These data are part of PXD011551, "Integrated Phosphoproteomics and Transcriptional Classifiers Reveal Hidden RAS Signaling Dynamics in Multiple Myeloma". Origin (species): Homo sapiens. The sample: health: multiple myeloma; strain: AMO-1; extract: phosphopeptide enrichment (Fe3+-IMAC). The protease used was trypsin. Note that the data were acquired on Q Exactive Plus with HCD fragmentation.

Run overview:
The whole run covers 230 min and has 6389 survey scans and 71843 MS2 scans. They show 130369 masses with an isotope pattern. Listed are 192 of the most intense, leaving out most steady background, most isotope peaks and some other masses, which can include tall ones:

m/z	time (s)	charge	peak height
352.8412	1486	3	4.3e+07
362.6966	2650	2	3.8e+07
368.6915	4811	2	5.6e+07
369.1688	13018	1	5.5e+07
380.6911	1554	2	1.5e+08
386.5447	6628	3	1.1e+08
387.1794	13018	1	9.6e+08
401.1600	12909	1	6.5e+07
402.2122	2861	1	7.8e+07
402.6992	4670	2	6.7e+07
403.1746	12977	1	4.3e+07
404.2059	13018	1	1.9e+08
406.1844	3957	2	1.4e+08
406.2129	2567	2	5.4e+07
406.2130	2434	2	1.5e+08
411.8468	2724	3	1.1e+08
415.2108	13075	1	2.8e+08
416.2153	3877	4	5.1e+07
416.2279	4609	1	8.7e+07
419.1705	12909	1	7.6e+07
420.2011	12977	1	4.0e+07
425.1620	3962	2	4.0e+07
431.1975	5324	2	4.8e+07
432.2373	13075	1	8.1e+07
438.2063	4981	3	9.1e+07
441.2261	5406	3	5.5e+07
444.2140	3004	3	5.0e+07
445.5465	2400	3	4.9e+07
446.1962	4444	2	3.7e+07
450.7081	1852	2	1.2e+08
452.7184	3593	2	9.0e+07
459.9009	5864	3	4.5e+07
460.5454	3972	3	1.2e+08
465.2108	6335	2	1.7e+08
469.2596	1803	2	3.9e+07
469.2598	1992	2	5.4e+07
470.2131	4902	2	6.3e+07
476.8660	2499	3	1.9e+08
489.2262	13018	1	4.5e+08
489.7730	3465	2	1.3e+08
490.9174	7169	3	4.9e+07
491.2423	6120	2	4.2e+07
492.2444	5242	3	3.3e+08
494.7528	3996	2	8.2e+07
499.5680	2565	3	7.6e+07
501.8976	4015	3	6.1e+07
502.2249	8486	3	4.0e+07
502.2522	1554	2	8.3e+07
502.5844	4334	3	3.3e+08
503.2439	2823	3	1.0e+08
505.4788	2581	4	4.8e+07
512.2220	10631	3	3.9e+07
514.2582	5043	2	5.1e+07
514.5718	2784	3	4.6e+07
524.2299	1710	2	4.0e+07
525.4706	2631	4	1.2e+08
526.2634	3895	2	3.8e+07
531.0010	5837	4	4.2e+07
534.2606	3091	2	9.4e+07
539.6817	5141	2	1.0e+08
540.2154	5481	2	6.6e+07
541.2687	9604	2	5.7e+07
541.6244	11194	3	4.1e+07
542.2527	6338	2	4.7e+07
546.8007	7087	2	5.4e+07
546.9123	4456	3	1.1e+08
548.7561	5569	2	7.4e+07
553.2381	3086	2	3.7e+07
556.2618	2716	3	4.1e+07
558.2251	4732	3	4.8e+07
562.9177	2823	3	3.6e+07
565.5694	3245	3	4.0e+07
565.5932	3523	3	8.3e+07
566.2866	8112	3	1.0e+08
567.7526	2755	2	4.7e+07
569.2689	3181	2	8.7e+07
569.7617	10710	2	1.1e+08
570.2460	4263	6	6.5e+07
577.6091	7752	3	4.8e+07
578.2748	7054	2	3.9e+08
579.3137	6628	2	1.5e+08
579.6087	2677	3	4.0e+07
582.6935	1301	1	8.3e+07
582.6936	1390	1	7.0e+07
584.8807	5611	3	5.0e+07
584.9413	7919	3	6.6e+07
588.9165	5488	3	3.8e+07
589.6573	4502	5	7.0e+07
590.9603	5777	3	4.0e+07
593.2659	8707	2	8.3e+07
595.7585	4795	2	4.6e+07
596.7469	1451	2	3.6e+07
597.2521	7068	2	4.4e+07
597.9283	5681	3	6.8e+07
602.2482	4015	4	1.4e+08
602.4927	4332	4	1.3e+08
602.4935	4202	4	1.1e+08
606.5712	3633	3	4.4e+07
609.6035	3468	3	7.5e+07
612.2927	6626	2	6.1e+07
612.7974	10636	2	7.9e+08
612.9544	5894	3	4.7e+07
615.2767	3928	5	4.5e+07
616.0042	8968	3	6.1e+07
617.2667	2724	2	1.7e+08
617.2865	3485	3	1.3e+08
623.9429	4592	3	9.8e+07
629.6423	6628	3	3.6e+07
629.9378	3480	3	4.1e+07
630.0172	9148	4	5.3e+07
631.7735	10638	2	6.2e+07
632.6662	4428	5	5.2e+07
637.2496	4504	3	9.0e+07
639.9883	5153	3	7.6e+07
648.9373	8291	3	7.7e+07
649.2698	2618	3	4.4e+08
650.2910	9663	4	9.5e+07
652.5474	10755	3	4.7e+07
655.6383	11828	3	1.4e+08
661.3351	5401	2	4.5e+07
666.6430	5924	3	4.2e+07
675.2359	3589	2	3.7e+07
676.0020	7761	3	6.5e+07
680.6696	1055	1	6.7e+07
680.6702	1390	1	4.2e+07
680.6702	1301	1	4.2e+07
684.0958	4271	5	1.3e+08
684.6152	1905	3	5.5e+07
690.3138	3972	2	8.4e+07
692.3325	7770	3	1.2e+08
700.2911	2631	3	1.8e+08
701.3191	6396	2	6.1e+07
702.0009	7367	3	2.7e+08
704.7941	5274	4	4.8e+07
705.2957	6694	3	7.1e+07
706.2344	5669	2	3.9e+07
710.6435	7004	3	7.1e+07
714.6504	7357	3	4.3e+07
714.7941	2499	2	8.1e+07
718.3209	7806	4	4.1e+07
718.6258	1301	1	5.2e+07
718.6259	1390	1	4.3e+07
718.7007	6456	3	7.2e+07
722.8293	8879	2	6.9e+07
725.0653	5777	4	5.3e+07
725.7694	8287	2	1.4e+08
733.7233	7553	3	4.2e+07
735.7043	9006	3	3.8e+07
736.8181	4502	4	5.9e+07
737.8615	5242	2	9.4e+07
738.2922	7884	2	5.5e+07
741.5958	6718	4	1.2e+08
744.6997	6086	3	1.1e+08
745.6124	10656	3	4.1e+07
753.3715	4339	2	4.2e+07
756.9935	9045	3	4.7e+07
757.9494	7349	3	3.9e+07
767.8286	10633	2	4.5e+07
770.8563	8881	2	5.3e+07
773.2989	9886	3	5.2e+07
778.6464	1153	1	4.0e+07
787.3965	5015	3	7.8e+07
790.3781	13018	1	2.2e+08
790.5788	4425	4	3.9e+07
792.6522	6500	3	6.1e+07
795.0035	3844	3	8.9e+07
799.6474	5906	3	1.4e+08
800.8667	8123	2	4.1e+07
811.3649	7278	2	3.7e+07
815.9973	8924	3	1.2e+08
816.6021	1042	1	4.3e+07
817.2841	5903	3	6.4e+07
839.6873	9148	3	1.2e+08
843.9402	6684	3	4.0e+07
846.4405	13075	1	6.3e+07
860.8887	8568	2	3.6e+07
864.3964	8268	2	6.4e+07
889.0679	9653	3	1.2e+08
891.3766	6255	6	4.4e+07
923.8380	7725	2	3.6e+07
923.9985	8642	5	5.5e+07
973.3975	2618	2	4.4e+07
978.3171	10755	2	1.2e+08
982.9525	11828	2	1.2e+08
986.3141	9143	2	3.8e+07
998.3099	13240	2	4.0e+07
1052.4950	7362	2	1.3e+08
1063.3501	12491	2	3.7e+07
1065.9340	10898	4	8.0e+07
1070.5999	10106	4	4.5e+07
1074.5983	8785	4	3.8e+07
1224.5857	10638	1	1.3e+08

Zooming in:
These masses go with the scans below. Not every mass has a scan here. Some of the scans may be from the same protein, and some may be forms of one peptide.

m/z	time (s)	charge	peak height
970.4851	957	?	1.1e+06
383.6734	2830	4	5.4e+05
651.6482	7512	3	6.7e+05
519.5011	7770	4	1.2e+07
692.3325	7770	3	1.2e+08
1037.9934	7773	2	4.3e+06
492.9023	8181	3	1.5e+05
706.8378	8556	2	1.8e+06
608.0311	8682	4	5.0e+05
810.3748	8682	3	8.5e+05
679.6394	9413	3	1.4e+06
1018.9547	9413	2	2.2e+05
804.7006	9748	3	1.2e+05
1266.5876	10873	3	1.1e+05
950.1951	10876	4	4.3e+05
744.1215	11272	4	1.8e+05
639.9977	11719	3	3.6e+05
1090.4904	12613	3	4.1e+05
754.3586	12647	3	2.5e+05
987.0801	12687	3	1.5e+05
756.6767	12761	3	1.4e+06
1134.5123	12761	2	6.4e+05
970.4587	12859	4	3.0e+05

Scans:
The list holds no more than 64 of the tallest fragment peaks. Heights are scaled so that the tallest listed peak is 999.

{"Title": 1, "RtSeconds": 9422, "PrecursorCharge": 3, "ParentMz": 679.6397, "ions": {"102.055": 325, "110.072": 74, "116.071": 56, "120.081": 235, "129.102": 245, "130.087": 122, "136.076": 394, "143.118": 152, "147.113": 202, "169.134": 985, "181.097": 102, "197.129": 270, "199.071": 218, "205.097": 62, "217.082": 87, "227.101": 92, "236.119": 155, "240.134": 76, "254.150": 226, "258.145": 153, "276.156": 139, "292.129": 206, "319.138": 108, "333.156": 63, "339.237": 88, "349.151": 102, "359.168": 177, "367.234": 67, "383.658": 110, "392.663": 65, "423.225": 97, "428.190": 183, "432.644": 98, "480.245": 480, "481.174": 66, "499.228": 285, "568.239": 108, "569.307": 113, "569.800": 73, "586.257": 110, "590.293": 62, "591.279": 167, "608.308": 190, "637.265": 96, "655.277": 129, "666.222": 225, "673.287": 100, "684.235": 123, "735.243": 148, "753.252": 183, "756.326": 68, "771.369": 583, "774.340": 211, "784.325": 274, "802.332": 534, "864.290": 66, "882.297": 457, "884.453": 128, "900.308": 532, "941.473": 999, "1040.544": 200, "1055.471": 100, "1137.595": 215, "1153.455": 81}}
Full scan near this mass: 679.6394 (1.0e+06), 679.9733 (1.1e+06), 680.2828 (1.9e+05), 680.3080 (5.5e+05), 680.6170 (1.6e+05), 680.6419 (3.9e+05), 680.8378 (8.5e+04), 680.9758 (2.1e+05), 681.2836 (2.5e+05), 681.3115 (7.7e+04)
Likeliest peptide: RSDS(ph)ASSEPVGIYQGFEK (0.95)
Identified fragments: 147.113 = y1, 276.156 = y2, 423.225 = y3, 480.245 = y4, 608.308 = y5, 771.369 = y6, 884.453 = y7, 941.473 = y8, 1040.544 = y9, 1137.595 = y10, 569.307 = y10^2, 359.168 = b3, 684.235 = b6, 900.308 = b8, 1153.455 = b11, 129.102 = y1-18, 130.087 = y1-17, 258.145 = y2-18, 590.293 = y5-18, 591.279 = y5-17, 428.190 = b4-98, 499.228 = b5-98, 586.257 = b6-98, 666.222 = b6-18, 673.287 = b7-98, 753.252 = b7-18, 802.332 = b8-98, 882.297 = b8-18, 1055.471 = b11-98, 169.134 = internal PV-28, 197.129 = internal PV, 199.071 = internal SE-18, 205.097 = internal GF, 217.082 = internal SE, 227.101 = internal EP, 254.150 = internal PVG, 292.129 = internal YQ, 333.156 = internal QGF, 349.151 = internal YQG, 367.234 = internal PVGI, 102.055 = immonium E, 120.081 = immonium F, 136.076 = immonium Y

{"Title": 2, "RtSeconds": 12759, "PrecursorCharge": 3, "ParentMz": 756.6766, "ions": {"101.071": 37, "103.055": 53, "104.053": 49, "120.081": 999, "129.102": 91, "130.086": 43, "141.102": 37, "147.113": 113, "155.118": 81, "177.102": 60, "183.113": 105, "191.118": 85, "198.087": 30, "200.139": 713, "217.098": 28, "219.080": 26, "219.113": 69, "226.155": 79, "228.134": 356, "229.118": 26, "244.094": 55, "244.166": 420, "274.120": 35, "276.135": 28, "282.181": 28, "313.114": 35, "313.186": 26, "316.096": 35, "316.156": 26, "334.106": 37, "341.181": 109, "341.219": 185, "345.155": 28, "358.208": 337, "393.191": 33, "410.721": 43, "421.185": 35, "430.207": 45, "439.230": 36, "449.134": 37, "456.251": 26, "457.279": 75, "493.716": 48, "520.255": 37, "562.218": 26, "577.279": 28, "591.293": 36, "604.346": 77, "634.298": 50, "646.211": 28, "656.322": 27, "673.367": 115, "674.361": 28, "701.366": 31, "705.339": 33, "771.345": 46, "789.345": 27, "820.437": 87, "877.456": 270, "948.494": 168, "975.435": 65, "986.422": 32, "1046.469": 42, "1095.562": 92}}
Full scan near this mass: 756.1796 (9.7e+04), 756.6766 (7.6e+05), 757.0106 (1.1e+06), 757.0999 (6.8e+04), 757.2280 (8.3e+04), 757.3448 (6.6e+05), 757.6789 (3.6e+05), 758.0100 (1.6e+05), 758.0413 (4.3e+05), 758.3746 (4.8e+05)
Likeliest peptide: NLIDSMDQSAFAGFS(ph)FVNPK (0.99)
Identified fragments: 147.113 = y1, 244.166 = y2, 358.208 = y3, 457.279 = y4, 604.346 = y5, 771.345 = y6, 975.435 = y8, 1046.469 = y9, 228.134 = b2, 341.219 = b3, 789.345 = b7, 129.102 = y1-18, 130.086 = y1-17, 226.155 = y2-18, 341.181 = y3-17, 673.367 = y6-98, 820.437 = y7-98, 410.721 = y7-98^2, 877.456 = y8-98, 439.230 = y8-98^2, 948.494 = y9-98, 1095.562 = y10-98, 986.422 = b9-18, 200.139 = a2, 191.118 = internal AF-28, 219.080 = internal SM, 219.113 = internal AF, 229.118 = internal ID, 244.094 = internal DQ, 276.135 = internal FAG, 316.096 = internal DSM-18, 334.106 = internal DSM, 449.134 = internal DSMD, 101.071 = immonium Q, 104.053 = immonium M, 120.081 = immonium F

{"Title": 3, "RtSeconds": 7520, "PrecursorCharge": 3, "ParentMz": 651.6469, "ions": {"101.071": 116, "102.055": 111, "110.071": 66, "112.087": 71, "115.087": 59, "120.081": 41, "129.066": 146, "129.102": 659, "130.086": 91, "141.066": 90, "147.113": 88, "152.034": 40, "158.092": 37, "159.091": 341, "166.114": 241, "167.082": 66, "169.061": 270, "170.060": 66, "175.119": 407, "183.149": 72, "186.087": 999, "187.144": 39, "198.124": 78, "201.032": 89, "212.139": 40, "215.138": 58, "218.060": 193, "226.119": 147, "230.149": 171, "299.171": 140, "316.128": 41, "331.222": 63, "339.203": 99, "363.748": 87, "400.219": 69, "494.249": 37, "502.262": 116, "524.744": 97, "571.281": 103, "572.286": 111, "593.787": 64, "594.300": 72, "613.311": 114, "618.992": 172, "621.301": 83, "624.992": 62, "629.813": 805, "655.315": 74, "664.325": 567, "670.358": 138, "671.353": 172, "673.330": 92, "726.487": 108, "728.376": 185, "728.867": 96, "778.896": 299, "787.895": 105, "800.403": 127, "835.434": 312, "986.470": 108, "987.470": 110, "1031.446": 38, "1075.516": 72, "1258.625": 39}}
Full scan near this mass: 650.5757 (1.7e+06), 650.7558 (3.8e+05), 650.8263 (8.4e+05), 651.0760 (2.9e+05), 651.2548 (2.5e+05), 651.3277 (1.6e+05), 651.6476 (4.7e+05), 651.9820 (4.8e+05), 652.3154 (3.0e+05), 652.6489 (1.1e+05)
Likeliest peptide: GQLTKS(ph)PLAQMEEERR (0.99)
Identified fragments: 175.119 = y1, 331.222 = y2, 166.114 = y2^2, 524.744 = y8^2, 1258.625 = y10, 629.813 = y10^2, 186.087 = b2, 299.171 = b3, 400.219 = b4, 621.301 = y10-17^2, 664.325 = y11-98^2, 728.376 = y12-98^2, 778.896 = y13-98^2, 835.434 = y14-98^2, 169.061 = b2-17, 158.092 = a2, 618.992 = prec-98^3, 187.144 = internal LT-28, 212.139 = internal TK-18, 215.138 = internal LT, 230.149 = internal TK, 101.071 = immonium Q, 102.055 = immonium E, 112.087 = immonium R-17

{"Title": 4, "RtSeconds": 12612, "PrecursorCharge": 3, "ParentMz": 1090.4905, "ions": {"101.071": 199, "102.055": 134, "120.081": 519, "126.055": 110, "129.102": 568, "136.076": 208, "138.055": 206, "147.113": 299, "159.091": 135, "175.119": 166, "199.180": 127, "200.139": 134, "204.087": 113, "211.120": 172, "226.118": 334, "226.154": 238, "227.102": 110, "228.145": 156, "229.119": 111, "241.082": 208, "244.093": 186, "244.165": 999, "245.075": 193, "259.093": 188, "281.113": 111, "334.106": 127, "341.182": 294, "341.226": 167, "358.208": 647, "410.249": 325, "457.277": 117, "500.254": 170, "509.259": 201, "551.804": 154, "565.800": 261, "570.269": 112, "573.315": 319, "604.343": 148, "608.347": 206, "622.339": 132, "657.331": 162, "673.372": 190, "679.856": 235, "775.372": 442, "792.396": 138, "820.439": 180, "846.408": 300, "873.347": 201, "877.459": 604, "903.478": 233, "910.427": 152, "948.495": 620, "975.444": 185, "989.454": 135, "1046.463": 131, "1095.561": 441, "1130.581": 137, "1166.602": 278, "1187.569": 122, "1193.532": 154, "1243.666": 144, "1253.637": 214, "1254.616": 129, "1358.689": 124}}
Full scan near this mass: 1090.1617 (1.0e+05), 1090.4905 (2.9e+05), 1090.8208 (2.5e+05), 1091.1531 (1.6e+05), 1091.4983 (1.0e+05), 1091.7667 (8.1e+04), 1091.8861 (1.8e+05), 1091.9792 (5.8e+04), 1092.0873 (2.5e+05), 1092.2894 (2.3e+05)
Likeliest peptide: ARLS(ph)YSDKNLIDSMDQSAFAGFS(ph)FVNPK via the M+1 peak (0.95); ARLSYS(ph)DKNLIDSMDQSAFAGFS(ph)FVNPK via the M+1 peak (0.05)
Localization is not certain.
Identified fragments for the leading candidate: 147.113 = y1, 244.165 = y2, 358.208 = y3, 457.277 = y4, 604.343 = y5, 975.444 = y8, 1046.463 = y9, 1193.532 = y10, 228.145 = b2, 341.226 = b3, 873.347 = b7, 129.102 = y1-18, 226.154 = y2-18, 341.182 = y3-17, 673.372 = y6-98, 820.439 = y7-98, 877.459 = y8-98, 948.495 = y9-98, 1095.561 = y10-98, 1166.602 = y11-98, 1253.637 = y12-98, 211.120 = b2-17, 410.249 = b4-98, 573.315 = b5-98, 775.372 = b7-98, 903.478 = b8-98, 509.259 = b9-98^2, 1130.581 = b10-98, 565.800 = b10-98^2, 1243.666 = b11-98, 622.339 = b11-98^2, 1358.689 = b12-98, 679.856 = b12-98^2, 846.408 = b15-98^2, 910.427 = b16-98^2, 989.454 = b18-98^2, 229.119 = internal ID, 244.093 = internal DQ, 334.106 = internal DSM, 101.071 = immonium Q, 120.081 = immonium F, 136.076 = immonium Y

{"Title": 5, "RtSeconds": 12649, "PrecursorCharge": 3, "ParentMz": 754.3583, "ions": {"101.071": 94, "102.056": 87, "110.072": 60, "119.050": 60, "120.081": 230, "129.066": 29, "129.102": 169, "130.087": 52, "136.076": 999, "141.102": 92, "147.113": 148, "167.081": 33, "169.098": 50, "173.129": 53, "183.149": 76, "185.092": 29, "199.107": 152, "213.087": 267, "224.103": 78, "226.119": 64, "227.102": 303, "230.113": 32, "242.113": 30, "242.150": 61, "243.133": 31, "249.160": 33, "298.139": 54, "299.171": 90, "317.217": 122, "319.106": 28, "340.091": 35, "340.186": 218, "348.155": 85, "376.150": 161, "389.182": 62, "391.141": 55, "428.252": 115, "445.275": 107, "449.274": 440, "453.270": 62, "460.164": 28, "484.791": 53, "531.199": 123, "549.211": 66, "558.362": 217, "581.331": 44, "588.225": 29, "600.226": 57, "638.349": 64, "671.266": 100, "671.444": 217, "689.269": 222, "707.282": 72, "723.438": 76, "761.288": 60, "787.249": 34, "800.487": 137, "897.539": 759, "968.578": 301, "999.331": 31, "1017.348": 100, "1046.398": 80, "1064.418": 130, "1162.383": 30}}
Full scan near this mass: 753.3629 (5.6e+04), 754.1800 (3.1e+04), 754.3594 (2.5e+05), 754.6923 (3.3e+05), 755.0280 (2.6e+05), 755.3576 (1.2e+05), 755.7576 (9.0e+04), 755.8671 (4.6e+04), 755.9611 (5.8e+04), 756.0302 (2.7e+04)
Likeliest peptide: AS(ph)TFC(cam)GTPDYIAPEILQGLK (0.60); AST(ph)FC(cam)GTPDYIAPEILQGLK (0.25); ASTFC(cam)GT(ph)PDYIAPEILQGLK (0.10)
Localization is not certain.
Identified fragments for the leading candidate: 147.113 = y1, 317.217 = y3, 445.275 = y4, 558.362 = y5, 671.444 = y6, 800.487 = y7, 897.539 = y8, 449.274 = y8^2, 968.578 = y9, 484.791 = y9^2, 340.091 = b3, 129.102 = y1-18, 130.087 = y1-17, 428.252 = y4-17, 242.113 = b3-98, 389.182 = b4-98, 549.211 = b5-98, 707.282 = b7-98, 787.249 = b7-18, 999.331 = b9-18, 1162.383 = b10-18, 141.102 = internal AP-28, 169.098 = internal AP, 185.092 = internal PD-28, 199.107 = internal TP, 213.087 = internal PD, 227.102 = internal PE, 242.150 = internal LQ, 243.133 = internal EI, 298.139 = internal APE, 299.171 = internal LQG, 319.106 = internal C(cam)GT, 340.186 = internal PEI, 376.150 = internal PDY, 453.270 = internal PEIL, 581.331 = internal PEILQ, 638.349 = internal PEILQG, 101.071 = immonium Q, 102.056 = immonium E, 120.081 = immonium F, 136.076 = immonium Y

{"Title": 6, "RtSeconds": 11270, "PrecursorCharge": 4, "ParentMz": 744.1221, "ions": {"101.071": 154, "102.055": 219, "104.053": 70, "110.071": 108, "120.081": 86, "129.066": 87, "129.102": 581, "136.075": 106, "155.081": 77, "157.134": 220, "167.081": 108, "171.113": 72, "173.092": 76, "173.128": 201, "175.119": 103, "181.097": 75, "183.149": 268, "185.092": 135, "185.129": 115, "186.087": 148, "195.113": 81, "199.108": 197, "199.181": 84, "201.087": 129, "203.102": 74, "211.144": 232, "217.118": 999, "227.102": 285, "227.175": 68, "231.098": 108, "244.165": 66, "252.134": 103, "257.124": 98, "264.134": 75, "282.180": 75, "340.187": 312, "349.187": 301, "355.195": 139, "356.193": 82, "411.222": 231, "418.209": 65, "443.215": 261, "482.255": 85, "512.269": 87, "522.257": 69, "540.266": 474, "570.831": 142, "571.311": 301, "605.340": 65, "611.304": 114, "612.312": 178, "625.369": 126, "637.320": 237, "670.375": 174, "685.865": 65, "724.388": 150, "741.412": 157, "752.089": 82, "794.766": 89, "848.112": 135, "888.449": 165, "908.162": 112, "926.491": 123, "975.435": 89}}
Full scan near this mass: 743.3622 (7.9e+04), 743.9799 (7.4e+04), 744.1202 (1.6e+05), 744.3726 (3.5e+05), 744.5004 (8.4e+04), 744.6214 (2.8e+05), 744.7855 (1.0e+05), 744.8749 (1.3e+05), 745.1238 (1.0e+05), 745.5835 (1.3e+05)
Likeliest peptide: ALPLEAEPPPGPPS(ph)PSVTTEGQAVKPEPT (0.65); ALPLEAEPPPGPPSPS(ph)VTTEGQAVKPEPT (0.15); ALPLEAEPPPGPPSPSVT(ph)TEGQAVKPEPT (0.05)
Localization is not certain.
Identified fragments for the leading candidate: 217.118 = y2, 443.215 = y4, 571.311 = y5, 670.375 = y6, 741.412 = y7, 926.491 = y9, 185.129 = b2, 282.180 = b3, 724.388 = b7, 102.055 = y1-18, 199.108 = y2-18, 157.134 = a2, 252.134 = internal PPG, 257.124 = internal GQA, 340.187 = internal PLE, 349.187 = internal PPPG, 355.195 = internal KPE, 356.193 = internal GQAV, 411.222 = internal PLEA, 540.266 = internal PLEAE, 637.320 = internal PLEAEP, 101.071 = immonium Q

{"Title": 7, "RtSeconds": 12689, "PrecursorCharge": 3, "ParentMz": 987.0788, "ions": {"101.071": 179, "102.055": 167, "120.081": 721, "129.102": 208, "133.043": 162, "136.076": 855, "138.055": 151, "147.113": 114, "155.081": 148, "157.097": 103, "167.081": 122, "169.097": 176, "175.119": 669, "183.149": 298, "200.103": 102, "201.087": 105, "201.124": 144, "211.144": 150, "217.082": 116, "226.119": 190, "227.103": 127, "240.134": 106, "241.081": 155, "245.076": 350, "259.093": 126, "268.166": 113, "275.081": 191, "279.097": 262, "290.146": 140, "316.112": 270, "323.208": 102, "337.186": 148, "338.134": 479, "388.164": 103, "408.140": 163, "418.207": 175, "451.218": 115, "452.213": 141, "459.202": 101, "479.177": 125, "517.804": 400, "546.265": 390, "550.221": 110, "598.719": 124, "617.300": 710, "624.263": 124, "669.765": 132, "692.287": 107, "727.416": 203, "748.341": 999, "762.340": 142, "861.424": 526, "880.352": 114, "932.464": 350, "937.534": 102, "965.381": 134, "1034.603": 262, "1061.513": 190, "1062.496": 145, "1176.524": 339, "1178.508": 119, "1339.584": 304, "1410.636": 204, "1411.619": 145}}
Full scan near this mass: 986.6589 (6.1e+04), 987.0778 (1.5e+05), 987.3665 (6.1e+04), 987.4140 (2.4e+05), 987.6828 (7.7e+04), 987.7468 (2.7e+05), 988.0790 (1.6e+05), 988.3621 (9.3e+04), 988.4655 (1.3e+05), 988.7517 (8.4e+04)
Likeliest peptide: (pyro)-QEPLGS(ph)DSEGVNC(cam)LAYDEAIMAQQDR (0.60); (pyro)-QEPLGSDS(ph)EGVNC(cam)LAYDEAIMAQQDR (0.40)
Localization is not certain.
Identified fragments for the leading candidate: 175.119 = y1, 290.146 = y2, 418.207 = y3, 546.265 = y4, 617.300 = y5, 748.341 = y6, 861.424 = y7, 932.464 = y8, 1061.513 = y9, 1176.524 = y10, 1339.584 = y11, 1410.636 = y12, 241.081 = b2, 338.134 = b3, 451.218 = b4, 692.287 = b7-98, 965.381 = b10-98, 1178.508 = b12-98, 129.102 = internal GV-28, 157.097 = internal GV, 183.149 = internal PL-28, 200.103 = internal AQ, 201.087 = internal EA, 211.144 = internal PL, 217.082 = internal SE, 227.103 = internal EP, 245.076 = internal DE, 268.166 = internal PLG, 275.081 = internal NC(cam), 279.097 = internal YD, 316.112 = internal DEA, 388.164 = internal NC(cam)L, 408.140 = internal YDE, 459.202 = internal NC(cam)LA, 479.177 = internal AYDE, 101.071 = immonium Q, 102.055 = immonium E, 133.043 = immonium C(cam), 136.076 = immonium Y

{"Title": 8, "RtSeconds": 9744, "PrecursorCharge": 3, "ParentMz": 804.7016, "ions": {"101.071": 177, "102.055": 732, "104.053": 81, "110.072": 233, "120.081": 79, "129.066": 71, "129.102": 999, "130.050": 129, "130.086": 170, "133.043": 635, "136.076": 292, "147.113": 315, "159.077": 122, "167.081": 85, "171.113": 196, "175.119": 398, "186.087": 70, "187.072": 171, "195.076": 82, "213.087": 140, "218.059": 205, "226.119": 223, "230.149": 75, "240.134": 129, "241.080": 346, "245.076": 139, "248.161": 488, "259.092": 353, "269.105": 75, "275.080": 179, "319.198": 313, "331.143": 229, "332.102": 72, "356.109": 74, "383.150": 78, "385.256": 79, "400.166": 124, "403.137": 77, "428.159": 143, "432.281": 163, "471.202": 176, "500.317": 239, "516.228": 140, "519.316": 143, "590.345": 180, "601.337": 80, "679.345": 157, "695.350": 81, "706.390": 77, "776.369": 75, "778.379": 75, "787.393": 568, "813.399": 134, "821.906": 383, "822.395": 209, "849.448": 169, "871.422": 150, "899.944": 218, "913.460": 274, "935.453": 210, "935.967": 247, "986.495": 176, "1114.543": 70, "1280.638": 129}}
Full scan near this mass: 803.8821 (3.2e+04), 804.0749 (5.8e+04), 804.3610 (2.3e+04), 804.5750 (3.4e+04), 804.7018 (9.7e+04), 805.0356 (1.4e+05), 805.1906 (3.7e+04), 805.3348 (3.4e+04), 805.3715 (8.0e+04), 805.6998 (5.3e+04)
Likeliest peptide: LGC(cam)NAGVS(ph)PSFQQHC(cam)VASLATK (0.95)
Identified fragments: 147.113 = y1, 248.161 = y2, 319.198 = y3, 432.281 = y4, 519.316 = y5, 590.345 = y6, 849.448 = y8, 695.350 = y12^2, 787.393 = y14^2, 171.113 = b2, 331.143 = b3, 516.228 = b5, 129.102 = y1-18, 130.086 = y1-17, 230.149 = y2-18, 821.906 = y15-98^2, 899.944 = y17-98^2, 428.159 = b4-17, 332.102 = internal GC(cam)N, 403.137 = internal GC(cam)NA, 101.071 = immonium Q, 110.072 = immonium H, 120.081 = immonium F, 133.043 = immonium C(cam)

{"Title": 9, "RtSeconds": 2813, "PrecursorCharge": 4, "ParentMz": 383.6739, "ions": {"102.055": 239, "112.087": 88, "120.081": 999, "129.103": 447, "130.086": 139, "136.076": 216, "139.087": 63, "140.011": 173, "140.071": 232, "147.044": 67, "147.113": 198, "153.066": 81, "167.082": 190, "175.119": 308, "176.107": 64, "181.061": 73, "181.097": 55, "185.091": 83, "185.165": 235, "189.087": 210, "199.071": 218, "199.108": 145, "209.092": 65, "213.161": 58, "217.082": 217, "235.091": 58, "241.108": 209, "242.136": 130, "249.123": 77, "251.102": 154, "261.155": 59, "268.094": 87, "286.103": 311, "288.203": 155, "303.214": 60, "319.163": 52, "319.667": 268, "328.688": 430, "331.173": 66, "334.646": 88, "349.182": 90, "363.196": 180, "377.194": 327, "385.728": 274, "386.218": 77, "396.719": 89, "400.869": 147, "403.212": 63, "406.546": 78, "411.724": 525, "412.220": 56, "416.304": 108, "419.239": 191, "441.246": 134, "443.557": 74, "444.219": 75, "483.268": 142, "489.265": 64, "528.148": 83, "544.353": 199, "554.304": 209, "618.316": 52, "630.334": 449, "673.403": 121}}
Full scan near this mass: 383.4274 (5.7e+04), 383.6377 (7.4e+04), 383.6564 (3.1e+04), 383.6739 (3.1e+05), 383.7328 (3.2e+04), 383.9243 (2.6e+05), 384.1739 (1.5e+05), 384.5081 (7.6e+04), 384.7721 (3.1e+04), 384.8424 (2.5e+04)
Likeliest peptide: unidentified

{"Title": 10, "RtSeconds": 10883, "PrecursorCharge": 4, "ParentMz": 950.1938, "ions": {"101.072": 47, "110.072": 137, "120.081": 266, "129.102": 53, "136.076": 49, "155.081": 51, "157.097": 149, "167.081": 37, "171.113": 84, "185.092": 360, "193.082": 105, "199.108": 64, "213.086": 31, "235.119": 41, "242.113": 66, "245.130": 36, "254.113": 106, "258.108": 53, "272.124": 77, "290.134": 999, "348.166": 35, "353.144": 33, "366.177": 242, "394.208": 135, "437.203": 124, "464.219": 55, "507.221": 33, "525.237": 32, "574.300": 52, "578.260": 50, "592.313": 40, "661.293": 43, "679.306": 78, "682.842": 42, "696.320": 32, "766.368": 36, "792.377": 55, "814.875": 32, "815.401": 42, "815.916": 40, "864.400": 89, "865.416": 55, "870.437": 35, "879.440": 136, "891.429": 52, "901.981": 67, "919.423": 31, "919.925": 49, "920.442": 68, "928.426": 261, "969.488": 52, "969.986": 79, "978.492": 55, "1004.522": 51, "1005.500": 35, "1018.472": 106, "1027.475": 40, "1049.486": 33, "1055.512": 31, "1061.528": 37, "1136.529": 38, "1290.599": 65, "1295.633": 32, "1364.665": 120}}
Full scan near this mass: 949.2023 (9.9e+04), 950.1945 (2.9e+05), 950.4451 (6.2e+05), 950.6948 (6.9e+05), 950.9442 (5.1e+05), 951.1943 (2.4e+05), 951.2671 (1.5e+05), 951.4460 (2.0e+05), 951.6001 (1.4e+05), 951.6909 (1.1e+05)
Likeliest peptide: VEHPNGTGVLGPHS(ph)PPAQPTPGPPDNTLQETGTFPSS (0.90)
Identified fragments: 193.082 = y2, 290.134 = y3, 437.203 = y4, 696.320 = y7, 366.177 = b3, 891.429 = b9, 1004.522 = b10, 1061.528 = b11, 1295.633 = b13, 864.400 = b17^2, 928.426 = b18^2, 1027.475 = b20^2, 272.124 = y3-18, 1049.486 = y10-17, 348.166 = b3-18, 1364.665 = b14-98, 682.842 = b14-98^2, 815.401 = b17-98^2, 879.440 = b18-98^2, 919.423 = b18-18^2, 919.925 = b18-17^2, 978.492 = b20-98^2, 1018.472 = b20-18^2, 1055.512 = b22-98^2, 129.102 = internal GV-28, 155.081 = internal GP, 157.097 = internal GV, 167.081 = internal PS-18, 171.113 = internal LG, 185.092 = internal PS, 199.108 = internal PT, 213.086 = internal PD, 235.119 = internal HP, 245.130 = internal FP, 258.108 = internal QE, 394.208 = internal PPAQ, 578.260 = internal PGPPDN, 592.313 = internal PPAQPT, 101.072 = immonium Q, 110.072 = immonium H, 120.081 = immonium F

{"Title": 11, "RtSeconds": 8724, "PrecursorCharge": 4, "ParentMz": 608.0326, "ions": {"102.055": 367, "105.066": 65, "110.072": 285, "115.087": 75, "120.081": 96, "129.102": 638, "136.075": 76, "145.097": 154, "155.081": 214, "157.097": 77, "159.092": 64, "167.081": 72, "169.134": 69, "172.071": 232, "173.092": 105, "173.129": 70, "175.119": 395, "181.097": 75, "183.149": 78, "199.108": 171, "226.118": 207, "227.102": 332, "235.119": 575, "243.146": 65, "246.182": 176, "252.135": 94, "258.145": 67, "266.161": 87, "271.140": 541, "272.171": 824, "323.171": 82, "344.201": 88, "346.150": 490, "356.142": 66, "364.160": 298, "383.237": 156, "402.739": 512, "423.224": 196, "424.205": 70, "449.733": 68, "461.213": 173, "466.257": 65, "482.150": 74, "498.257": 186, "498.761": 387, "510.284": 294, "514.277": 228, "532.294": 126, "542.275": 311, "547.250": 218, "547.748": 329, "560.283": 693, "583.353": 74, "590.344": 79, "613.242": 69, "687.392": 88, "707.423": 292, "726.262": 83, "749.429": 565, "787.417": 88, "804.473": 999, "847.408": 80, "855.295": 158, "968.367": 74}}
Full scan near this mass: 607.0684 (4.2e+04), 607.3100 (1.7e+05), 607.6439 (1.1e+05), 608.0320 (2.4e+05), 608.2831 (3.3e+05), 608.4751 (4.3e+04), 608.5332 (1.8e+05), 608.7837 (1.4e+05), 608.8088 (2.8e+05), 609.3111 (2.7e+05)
Likeliest peptide: HPEPVPEEGS(ph)EDELPPQVHKV (0.90)
Identified fragments: 246.182 = y2, 383.237 = y3, 707.423 = y6, 804.473 = y7, 402.739 = y7^2, 235.119 = b2, 364.160 = b3, 461.213 = b4, 560.283 = b5, 346.150 = b3-18, 542.275 = b5-18, 323.171 = internal PPQ, 356.142 = internal PEE, 423.224 = internal PEPV, 590.344 = internal PQVHK, 687.392 = internal PPQVHK, 102.055 = immonium E, 110.072 = immonium H

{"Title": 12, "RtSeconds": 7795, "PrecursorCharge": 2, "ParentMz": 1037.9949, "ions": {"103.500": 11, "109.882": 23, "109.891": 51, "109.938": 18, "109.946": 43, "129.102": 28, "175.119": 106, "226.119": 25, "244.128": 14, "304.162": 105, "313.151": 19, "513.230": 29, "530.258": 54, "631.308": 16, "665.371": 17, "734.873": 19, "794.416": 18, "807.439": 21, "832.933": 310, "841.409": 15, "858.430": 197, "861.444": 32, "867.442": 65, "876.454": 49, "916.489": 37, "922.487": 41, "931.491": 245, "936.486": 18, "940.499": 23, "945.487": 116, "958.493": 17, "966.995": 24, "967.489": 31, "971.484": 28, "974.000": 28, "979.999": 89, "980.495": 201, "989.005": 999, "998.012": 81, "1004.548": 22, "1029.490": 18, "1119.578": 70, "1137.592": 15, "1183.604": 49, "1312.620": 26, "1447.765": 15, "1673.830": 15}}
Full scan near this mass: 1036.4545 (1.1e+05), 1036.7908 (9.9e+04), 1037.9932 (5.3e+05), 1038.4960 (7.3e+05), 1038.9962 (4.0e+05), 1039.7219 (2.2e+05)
Likeliest peptide: DKS(ph)PVREPIDNLTPEER (0.99)
Identified fragments: 175.119 = y1, 304.162 = y2, 530.258 = y4, 631.308 = y5, 858.430 = y7, 1183.604 = y10, 734.873 = y12^2, 832.933 = y14^2, 244.128 = b2, 513.230 = y4-17, 841.409 = y7-17, 867.442 = y15-98^2, 931.491 = y16-98^2, 971.484 = y16-18^2, 226.119 = b2-18, 313.151 = b3-98, 665.371 = b6-98, 794.416 = b7-98, 1004.548 = b9-98, 1119.578 = b10-98, 1447.765 = b13-98, 1673.830 = b15-98, 989.005 = prec-98^2, 1029.490 = prec-17^2

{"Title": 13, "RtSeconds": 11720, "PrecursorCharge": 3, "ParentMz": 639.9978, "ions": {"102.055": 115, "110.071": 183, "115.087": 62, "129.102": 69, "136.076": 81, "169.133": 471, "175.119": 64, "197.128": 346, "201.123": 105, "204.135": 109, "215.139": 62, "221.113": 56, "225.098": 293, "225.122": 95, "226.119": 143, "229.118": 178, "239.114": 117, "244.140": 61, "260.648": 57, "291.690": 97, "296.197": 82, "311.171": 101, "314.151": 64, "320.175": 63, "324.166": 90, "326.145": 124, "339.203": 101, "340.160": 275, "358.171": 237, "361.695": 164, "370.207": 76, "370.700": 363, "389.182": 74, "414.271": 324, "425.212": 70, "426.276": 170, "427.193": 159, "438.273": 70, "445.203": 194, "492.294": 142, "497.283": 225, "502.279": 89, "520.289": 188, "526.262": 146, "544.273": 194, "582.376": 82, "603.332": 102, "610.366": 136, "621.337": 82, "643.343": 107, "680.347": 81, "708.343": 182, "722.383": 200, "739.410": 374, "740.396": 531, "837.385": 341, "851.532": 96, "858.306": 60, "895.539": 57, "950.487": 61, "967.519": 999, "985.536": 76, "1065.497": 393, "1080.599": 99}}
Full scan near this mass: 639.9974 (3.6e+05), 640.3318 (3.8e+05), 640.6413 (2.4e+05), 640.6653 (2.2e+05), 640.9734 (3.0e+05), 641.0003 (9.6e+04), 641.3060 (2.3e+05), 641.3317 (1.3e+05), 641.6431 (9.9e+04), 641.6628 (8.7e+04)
Likeliest peptide: SRLS(ph)AIEIDIPVVSHTT (0.95)
Identified fragments: 221.113 = y2, 358.171 = y3, 445.203 = y4, 544.273 = y5, 643.343 = y6, 740.396 = y7, 370.700 = y7^2, 244.140 = b2, 708.343 = b6, 837.385 = b7, 1065.497 = b9, 102.055 = y1-18, 340.160 = y3-18, 427.193 = y4-18, 526.262 = y5-18, 722.383 = y7-18, 361.695 = y7-18^2, 497.283 = b5-98, 610.366 = b6-98, 739.410 = b7-98, 370.207 = b7-98^2, 967.519 = b9-98, 1080.599 = b10-98, 680.347 = a6, 169.133 = internal PV-28, 197.128 = internal PV, 201.123 = internal ID-28, 225.098 = internal SH, 229.118 = internal ID, 239.114 = internal HT, 296.197 = internal PVV, 324.166 = internal VSH, 326.145 = internal SHT, 425.212 = internal VSHT, 520.289 = internal PVVSH, 621.337 = internal PVVSHT, 110.071 = immonium H

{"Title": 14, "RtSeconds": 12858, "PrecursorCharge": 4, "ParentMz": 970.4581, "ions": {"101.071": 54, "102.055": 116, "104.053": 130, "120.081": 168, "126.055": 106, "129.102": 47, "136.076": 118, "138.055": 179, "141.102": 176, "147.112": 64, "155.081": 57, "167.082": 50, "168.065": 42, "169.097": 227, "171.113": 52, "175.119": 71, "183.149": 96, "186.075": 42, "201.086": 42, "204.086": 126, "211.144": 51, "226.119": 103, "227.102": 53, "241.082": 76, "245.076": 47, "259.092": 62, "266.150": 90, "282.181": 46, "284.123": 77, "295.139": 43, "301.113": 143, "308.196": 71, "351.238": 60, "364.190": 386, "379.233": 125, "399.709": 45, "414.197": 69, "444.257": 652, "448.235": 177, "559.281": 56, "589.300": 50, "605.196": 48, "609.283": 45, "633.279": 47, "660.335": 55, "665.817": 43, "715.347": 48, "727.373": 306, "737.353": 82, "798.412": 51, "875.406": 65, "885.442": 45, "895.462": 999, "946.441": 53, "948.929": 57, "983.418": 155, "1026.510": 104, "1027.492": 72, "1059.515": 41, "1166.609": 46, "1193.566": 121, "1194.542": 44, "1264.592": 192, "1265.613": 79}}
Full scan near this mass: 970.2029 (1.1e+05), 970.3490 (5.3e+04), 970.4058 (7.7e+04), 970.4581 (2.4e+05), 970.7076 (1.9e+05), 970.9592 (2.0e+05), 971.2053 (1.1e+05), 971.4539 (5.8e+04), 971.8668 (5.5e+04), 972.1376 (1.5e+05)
Likeliest peptide: APPLPDS(ph)PQPLASS(ph)PGPWGLEALAGGDLMPAPADPTAR via the M+1 peak (0.80); APPLPDS(ph)PQPLAS(ph)SPGPWGLEALAGGDLMPAPADPTAR via the M+1 peak (0.10)
Localization is not certain.
Identified fragments for the leading candidate: 175.119 = y1, 444.257 = y4, 559.281 = y5, 727.373 = y7, 364.190 = y7^2, 798.412 = y8, 399.709 = y8^2, 895.462 = y9, 448.235 = y9^2, 1026.510 = y10, 169.097 = b2, 266.150 = b3, 379.233 = b4, 983.418 = b9, 1193.566 = b11, 1264.592 = b12, 660.335 = b7-98, 885.442 = b9-98, 1166.609 = b12-98, 141.102 = a2, 351.238 = a4, 155.081 = internal PG, 171.113 = internal GL, 183.149 = internal PL-28, 201.086 = internal EA, 211.144 = internal PL, 226.119 = internal PQ, 282.181 = internal PLA, 284.123 = internal PAD, 301.113 = internal AGGD, 308.196 = internal PPL, 605.196 = internal PDS(ph)PQ, 101.071 = immonium Q, 102.055 = immonium E, 104.053 = immonium M

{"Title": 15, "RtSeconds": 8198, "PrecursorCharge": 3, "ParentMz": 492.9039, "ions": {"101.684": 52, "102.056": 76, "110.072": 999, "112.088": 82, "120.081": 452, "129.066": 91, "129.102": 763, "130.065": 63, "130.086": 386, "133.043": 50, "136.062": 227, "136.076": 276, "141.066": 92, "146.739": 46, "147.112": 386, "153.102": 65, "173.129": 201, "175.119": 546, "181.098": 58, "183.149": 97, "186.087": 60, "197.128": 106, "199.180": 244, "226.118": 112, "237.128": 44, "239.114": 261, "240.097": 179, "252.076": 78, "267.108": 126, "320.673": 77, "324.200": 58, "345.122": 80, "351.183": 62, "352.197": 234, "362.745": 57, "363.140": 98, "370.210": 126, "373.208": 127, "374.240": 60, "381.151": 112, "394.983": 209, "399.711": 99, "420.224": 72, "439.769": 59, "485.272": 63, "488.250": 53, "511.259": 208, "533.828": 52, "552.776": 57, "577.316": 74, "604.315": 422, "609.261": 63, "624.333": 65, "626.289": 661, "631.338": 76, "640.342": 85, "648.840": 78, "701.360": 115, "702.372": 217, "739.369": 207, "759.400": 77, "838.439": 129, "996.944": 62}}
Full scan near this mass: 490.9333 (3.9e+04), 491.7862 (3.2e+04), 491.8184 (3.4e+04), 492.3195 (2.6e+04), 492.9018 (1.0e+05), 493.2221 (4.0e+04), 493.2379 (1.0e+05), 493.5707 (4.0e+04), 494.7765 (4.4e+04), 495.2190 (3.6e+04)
Likeliest peptide: QQLPQT(ph)PPSC(cam)LK (0.90)
Identified fragments: 147.112 = y1, 420.224 = y3, 604.315 = y5, 701.360 = y6, 351.183 = y6^2, 370.210 = b3, 129.102 = y1-18, 130.086 = y1-17, 239.114 = b2-18, 240.097 = b2-17, 352.197 = b3-18, 577.316 = b5-18, 345.122 = internal PSC(cam), 133.043 = immonium C(cam)

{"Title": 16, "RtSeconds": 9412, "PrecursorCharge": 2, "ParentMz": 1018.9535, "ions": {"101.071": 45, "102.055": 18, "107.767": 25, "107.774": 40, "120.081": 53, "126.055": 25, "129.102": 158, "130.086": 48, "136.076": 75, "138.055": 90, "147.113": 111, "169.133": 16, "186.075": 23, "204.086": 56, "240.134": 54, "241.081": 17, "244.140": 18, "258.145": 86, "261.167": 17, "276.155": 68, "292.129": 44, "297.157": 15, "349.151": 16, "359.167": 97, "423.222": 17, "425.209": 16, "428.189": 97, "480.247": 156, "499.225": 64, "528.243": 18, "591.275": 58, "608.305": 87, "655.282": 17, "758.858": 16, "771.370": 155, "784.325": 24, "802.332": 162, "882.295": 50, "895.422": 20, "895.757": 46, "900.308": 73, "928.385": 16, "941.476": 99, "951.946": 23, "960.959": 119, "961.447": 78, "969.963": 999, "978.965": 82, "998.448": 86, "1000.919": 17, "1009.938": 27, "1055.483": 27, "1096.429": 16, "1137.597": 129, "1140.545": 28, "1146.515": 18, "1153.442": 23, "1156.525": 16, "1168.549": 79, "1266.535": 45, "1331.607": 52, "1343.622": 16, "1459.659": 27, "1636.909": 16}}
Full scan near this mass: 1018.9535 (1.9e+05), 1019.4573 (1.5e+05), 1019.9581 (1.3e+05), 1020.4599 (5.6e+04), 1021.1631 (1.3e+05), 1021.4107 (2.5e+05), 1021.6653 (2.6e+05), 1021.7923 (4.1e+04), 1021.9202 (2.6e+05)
The same neutral mass as scan 1, in a different charge state and at about the same time. Shared peaks include scan 1's y1, y2, y3, y4, y5, y6, y8 and y10.
Likeliest peptide: RSDS(ph)ASSEPVGIYQGFEK (0.85); RSDSAS(ph)SEPVGIYQGFEK (0.10)
Localization is not certain.
Identified fragments for the leading candidate: 147.113 = y1, 276.155 = y2, 423.222 = y3, 480.247 = y4, 608.305 = y5, 771.370 = y6, 941.476 = y8, 1137.597 = y10, 244.140 = b2, 359.167 = b3, 900.308 = b8, 1096.429 = b10, 1153.442 = b11, 1266.535 = b12, 129.102 = y1-18, 130.086 = y1-17, 258.145 = y2-18, 591.275 = y5-17, 428.189 = b4-98, 499.225 = b5-98, 802.332 = b8-98, 882.295 = b8-18, 998.448 = b10-98, 1055.483 = b11-98, 528.243 = b11-98^2, 1168.549 = b12-98, 1331.607 = b13-98, 758.858 = b15-98^2, 969.963 = prec-98^2, 1009.938 = prec-18^2, 292.129 = internal YQ, 349.151 = internal YQG, 101.071 = immonium Q, 102.055 = immonium E, 120.081 = immonium F, 136.076 = immonium Y

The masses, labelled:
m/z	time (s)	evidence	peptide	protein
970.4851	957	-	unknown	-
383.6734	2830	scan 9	unknown	-
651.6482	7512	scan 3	GQLTKS(ph)PLAQMEEERR	SEPTIN7
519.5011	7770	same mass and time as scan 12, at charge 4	DKS(ph)PVREPIDNLTPEER	RBM39
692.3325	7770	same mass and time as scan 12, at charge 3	DKS(ph)PVREPIDNLTPEER	RBM39
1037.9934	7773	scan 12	DKS(ph)PVREPIDNLTPEER	RBM39
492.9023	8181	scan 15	QQLPQT(ph)PPSC(cam)LK	FTSJ3
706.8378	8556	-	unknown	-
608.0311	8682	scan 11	HPEPVPEEGS(ph)EDELPPQVHKV	ATG9A
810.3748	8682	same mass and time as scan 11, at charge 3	HPEPVPEEGS(ph)EDELPPQVHKV	ATG9A
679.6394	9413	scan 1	RSDS(ph)ASSEPVGIYQGFEK	PRKCD
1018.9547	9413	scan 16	RSDS(ph)ASSEPVGIYQGFEK (site uncertain)	PRKCD
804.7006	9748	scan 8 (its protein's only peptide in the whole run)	LGC(cam)NAGVS(ph)PSFQQHC(cam)VASLATK	ITPK1 (rests on one peptide)
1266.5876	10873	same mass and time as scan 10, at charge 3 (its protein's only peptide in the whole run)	VEHPNGTGVLGPHS(ph)PPAQPTPGPPDNTLQETGTFPSS	TRMT2A (rests on one peptide)
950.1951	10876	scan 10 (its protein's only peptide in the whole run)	VEHPNGTGVLGPHS(ph)PPAQPTPGPPDNTLQETGTFPSS	TRMT2A (rests on one peptide)
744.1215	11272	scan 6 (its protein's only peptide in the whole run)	ALPLEAEPPPGPPS(ph)PSVTTEGQAVKPEPT (site uncertain)	ZNF276 (rests on one peptide)
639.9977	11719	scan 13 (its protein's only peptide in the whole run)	SRLS(ph)AIEIDIPVVSHTT	CLDN12 (rests on one peptide)
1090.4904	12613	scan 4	ARLS(ph)YSDKNLIDSMDQSAFAGFS(ph)FVNPK via the M+1 peak (site uncertain)	PRKCD
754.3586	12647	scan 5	AS(ph)TFC(cam)GTPDYIAPEILQGLK (site uncertain)	PRKCD
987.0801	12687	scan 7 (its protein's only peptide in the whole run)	(pyro)-QEPLGS(ph)DSEGVNC(cam)LAYDEAIMAQQDR (site uncertain)	OTUB1 (rests on one peptide)
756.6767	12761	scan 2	NLIDSMDQSAFAGFS(ph)FVNPK	PRKCD
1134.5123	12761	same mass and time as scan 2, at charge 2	NLIDSMDQSAFAGFS(ph)FVNPK	PRKCD
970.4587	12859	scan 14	APPLPDS(ph)PQPLASS(ph)PGPWGLEALAGGDLMPAPADPTAR via the M+1 peak (site uncertain)	FCHO1

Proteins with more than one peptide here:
- Scans 1, 2, 4, 5 and 16: 4 peptides of Protein kinase C delta type (PRKCD, Q05655). These scans cover residues 301-318, 505-524 and 642-669 of its 676 residues.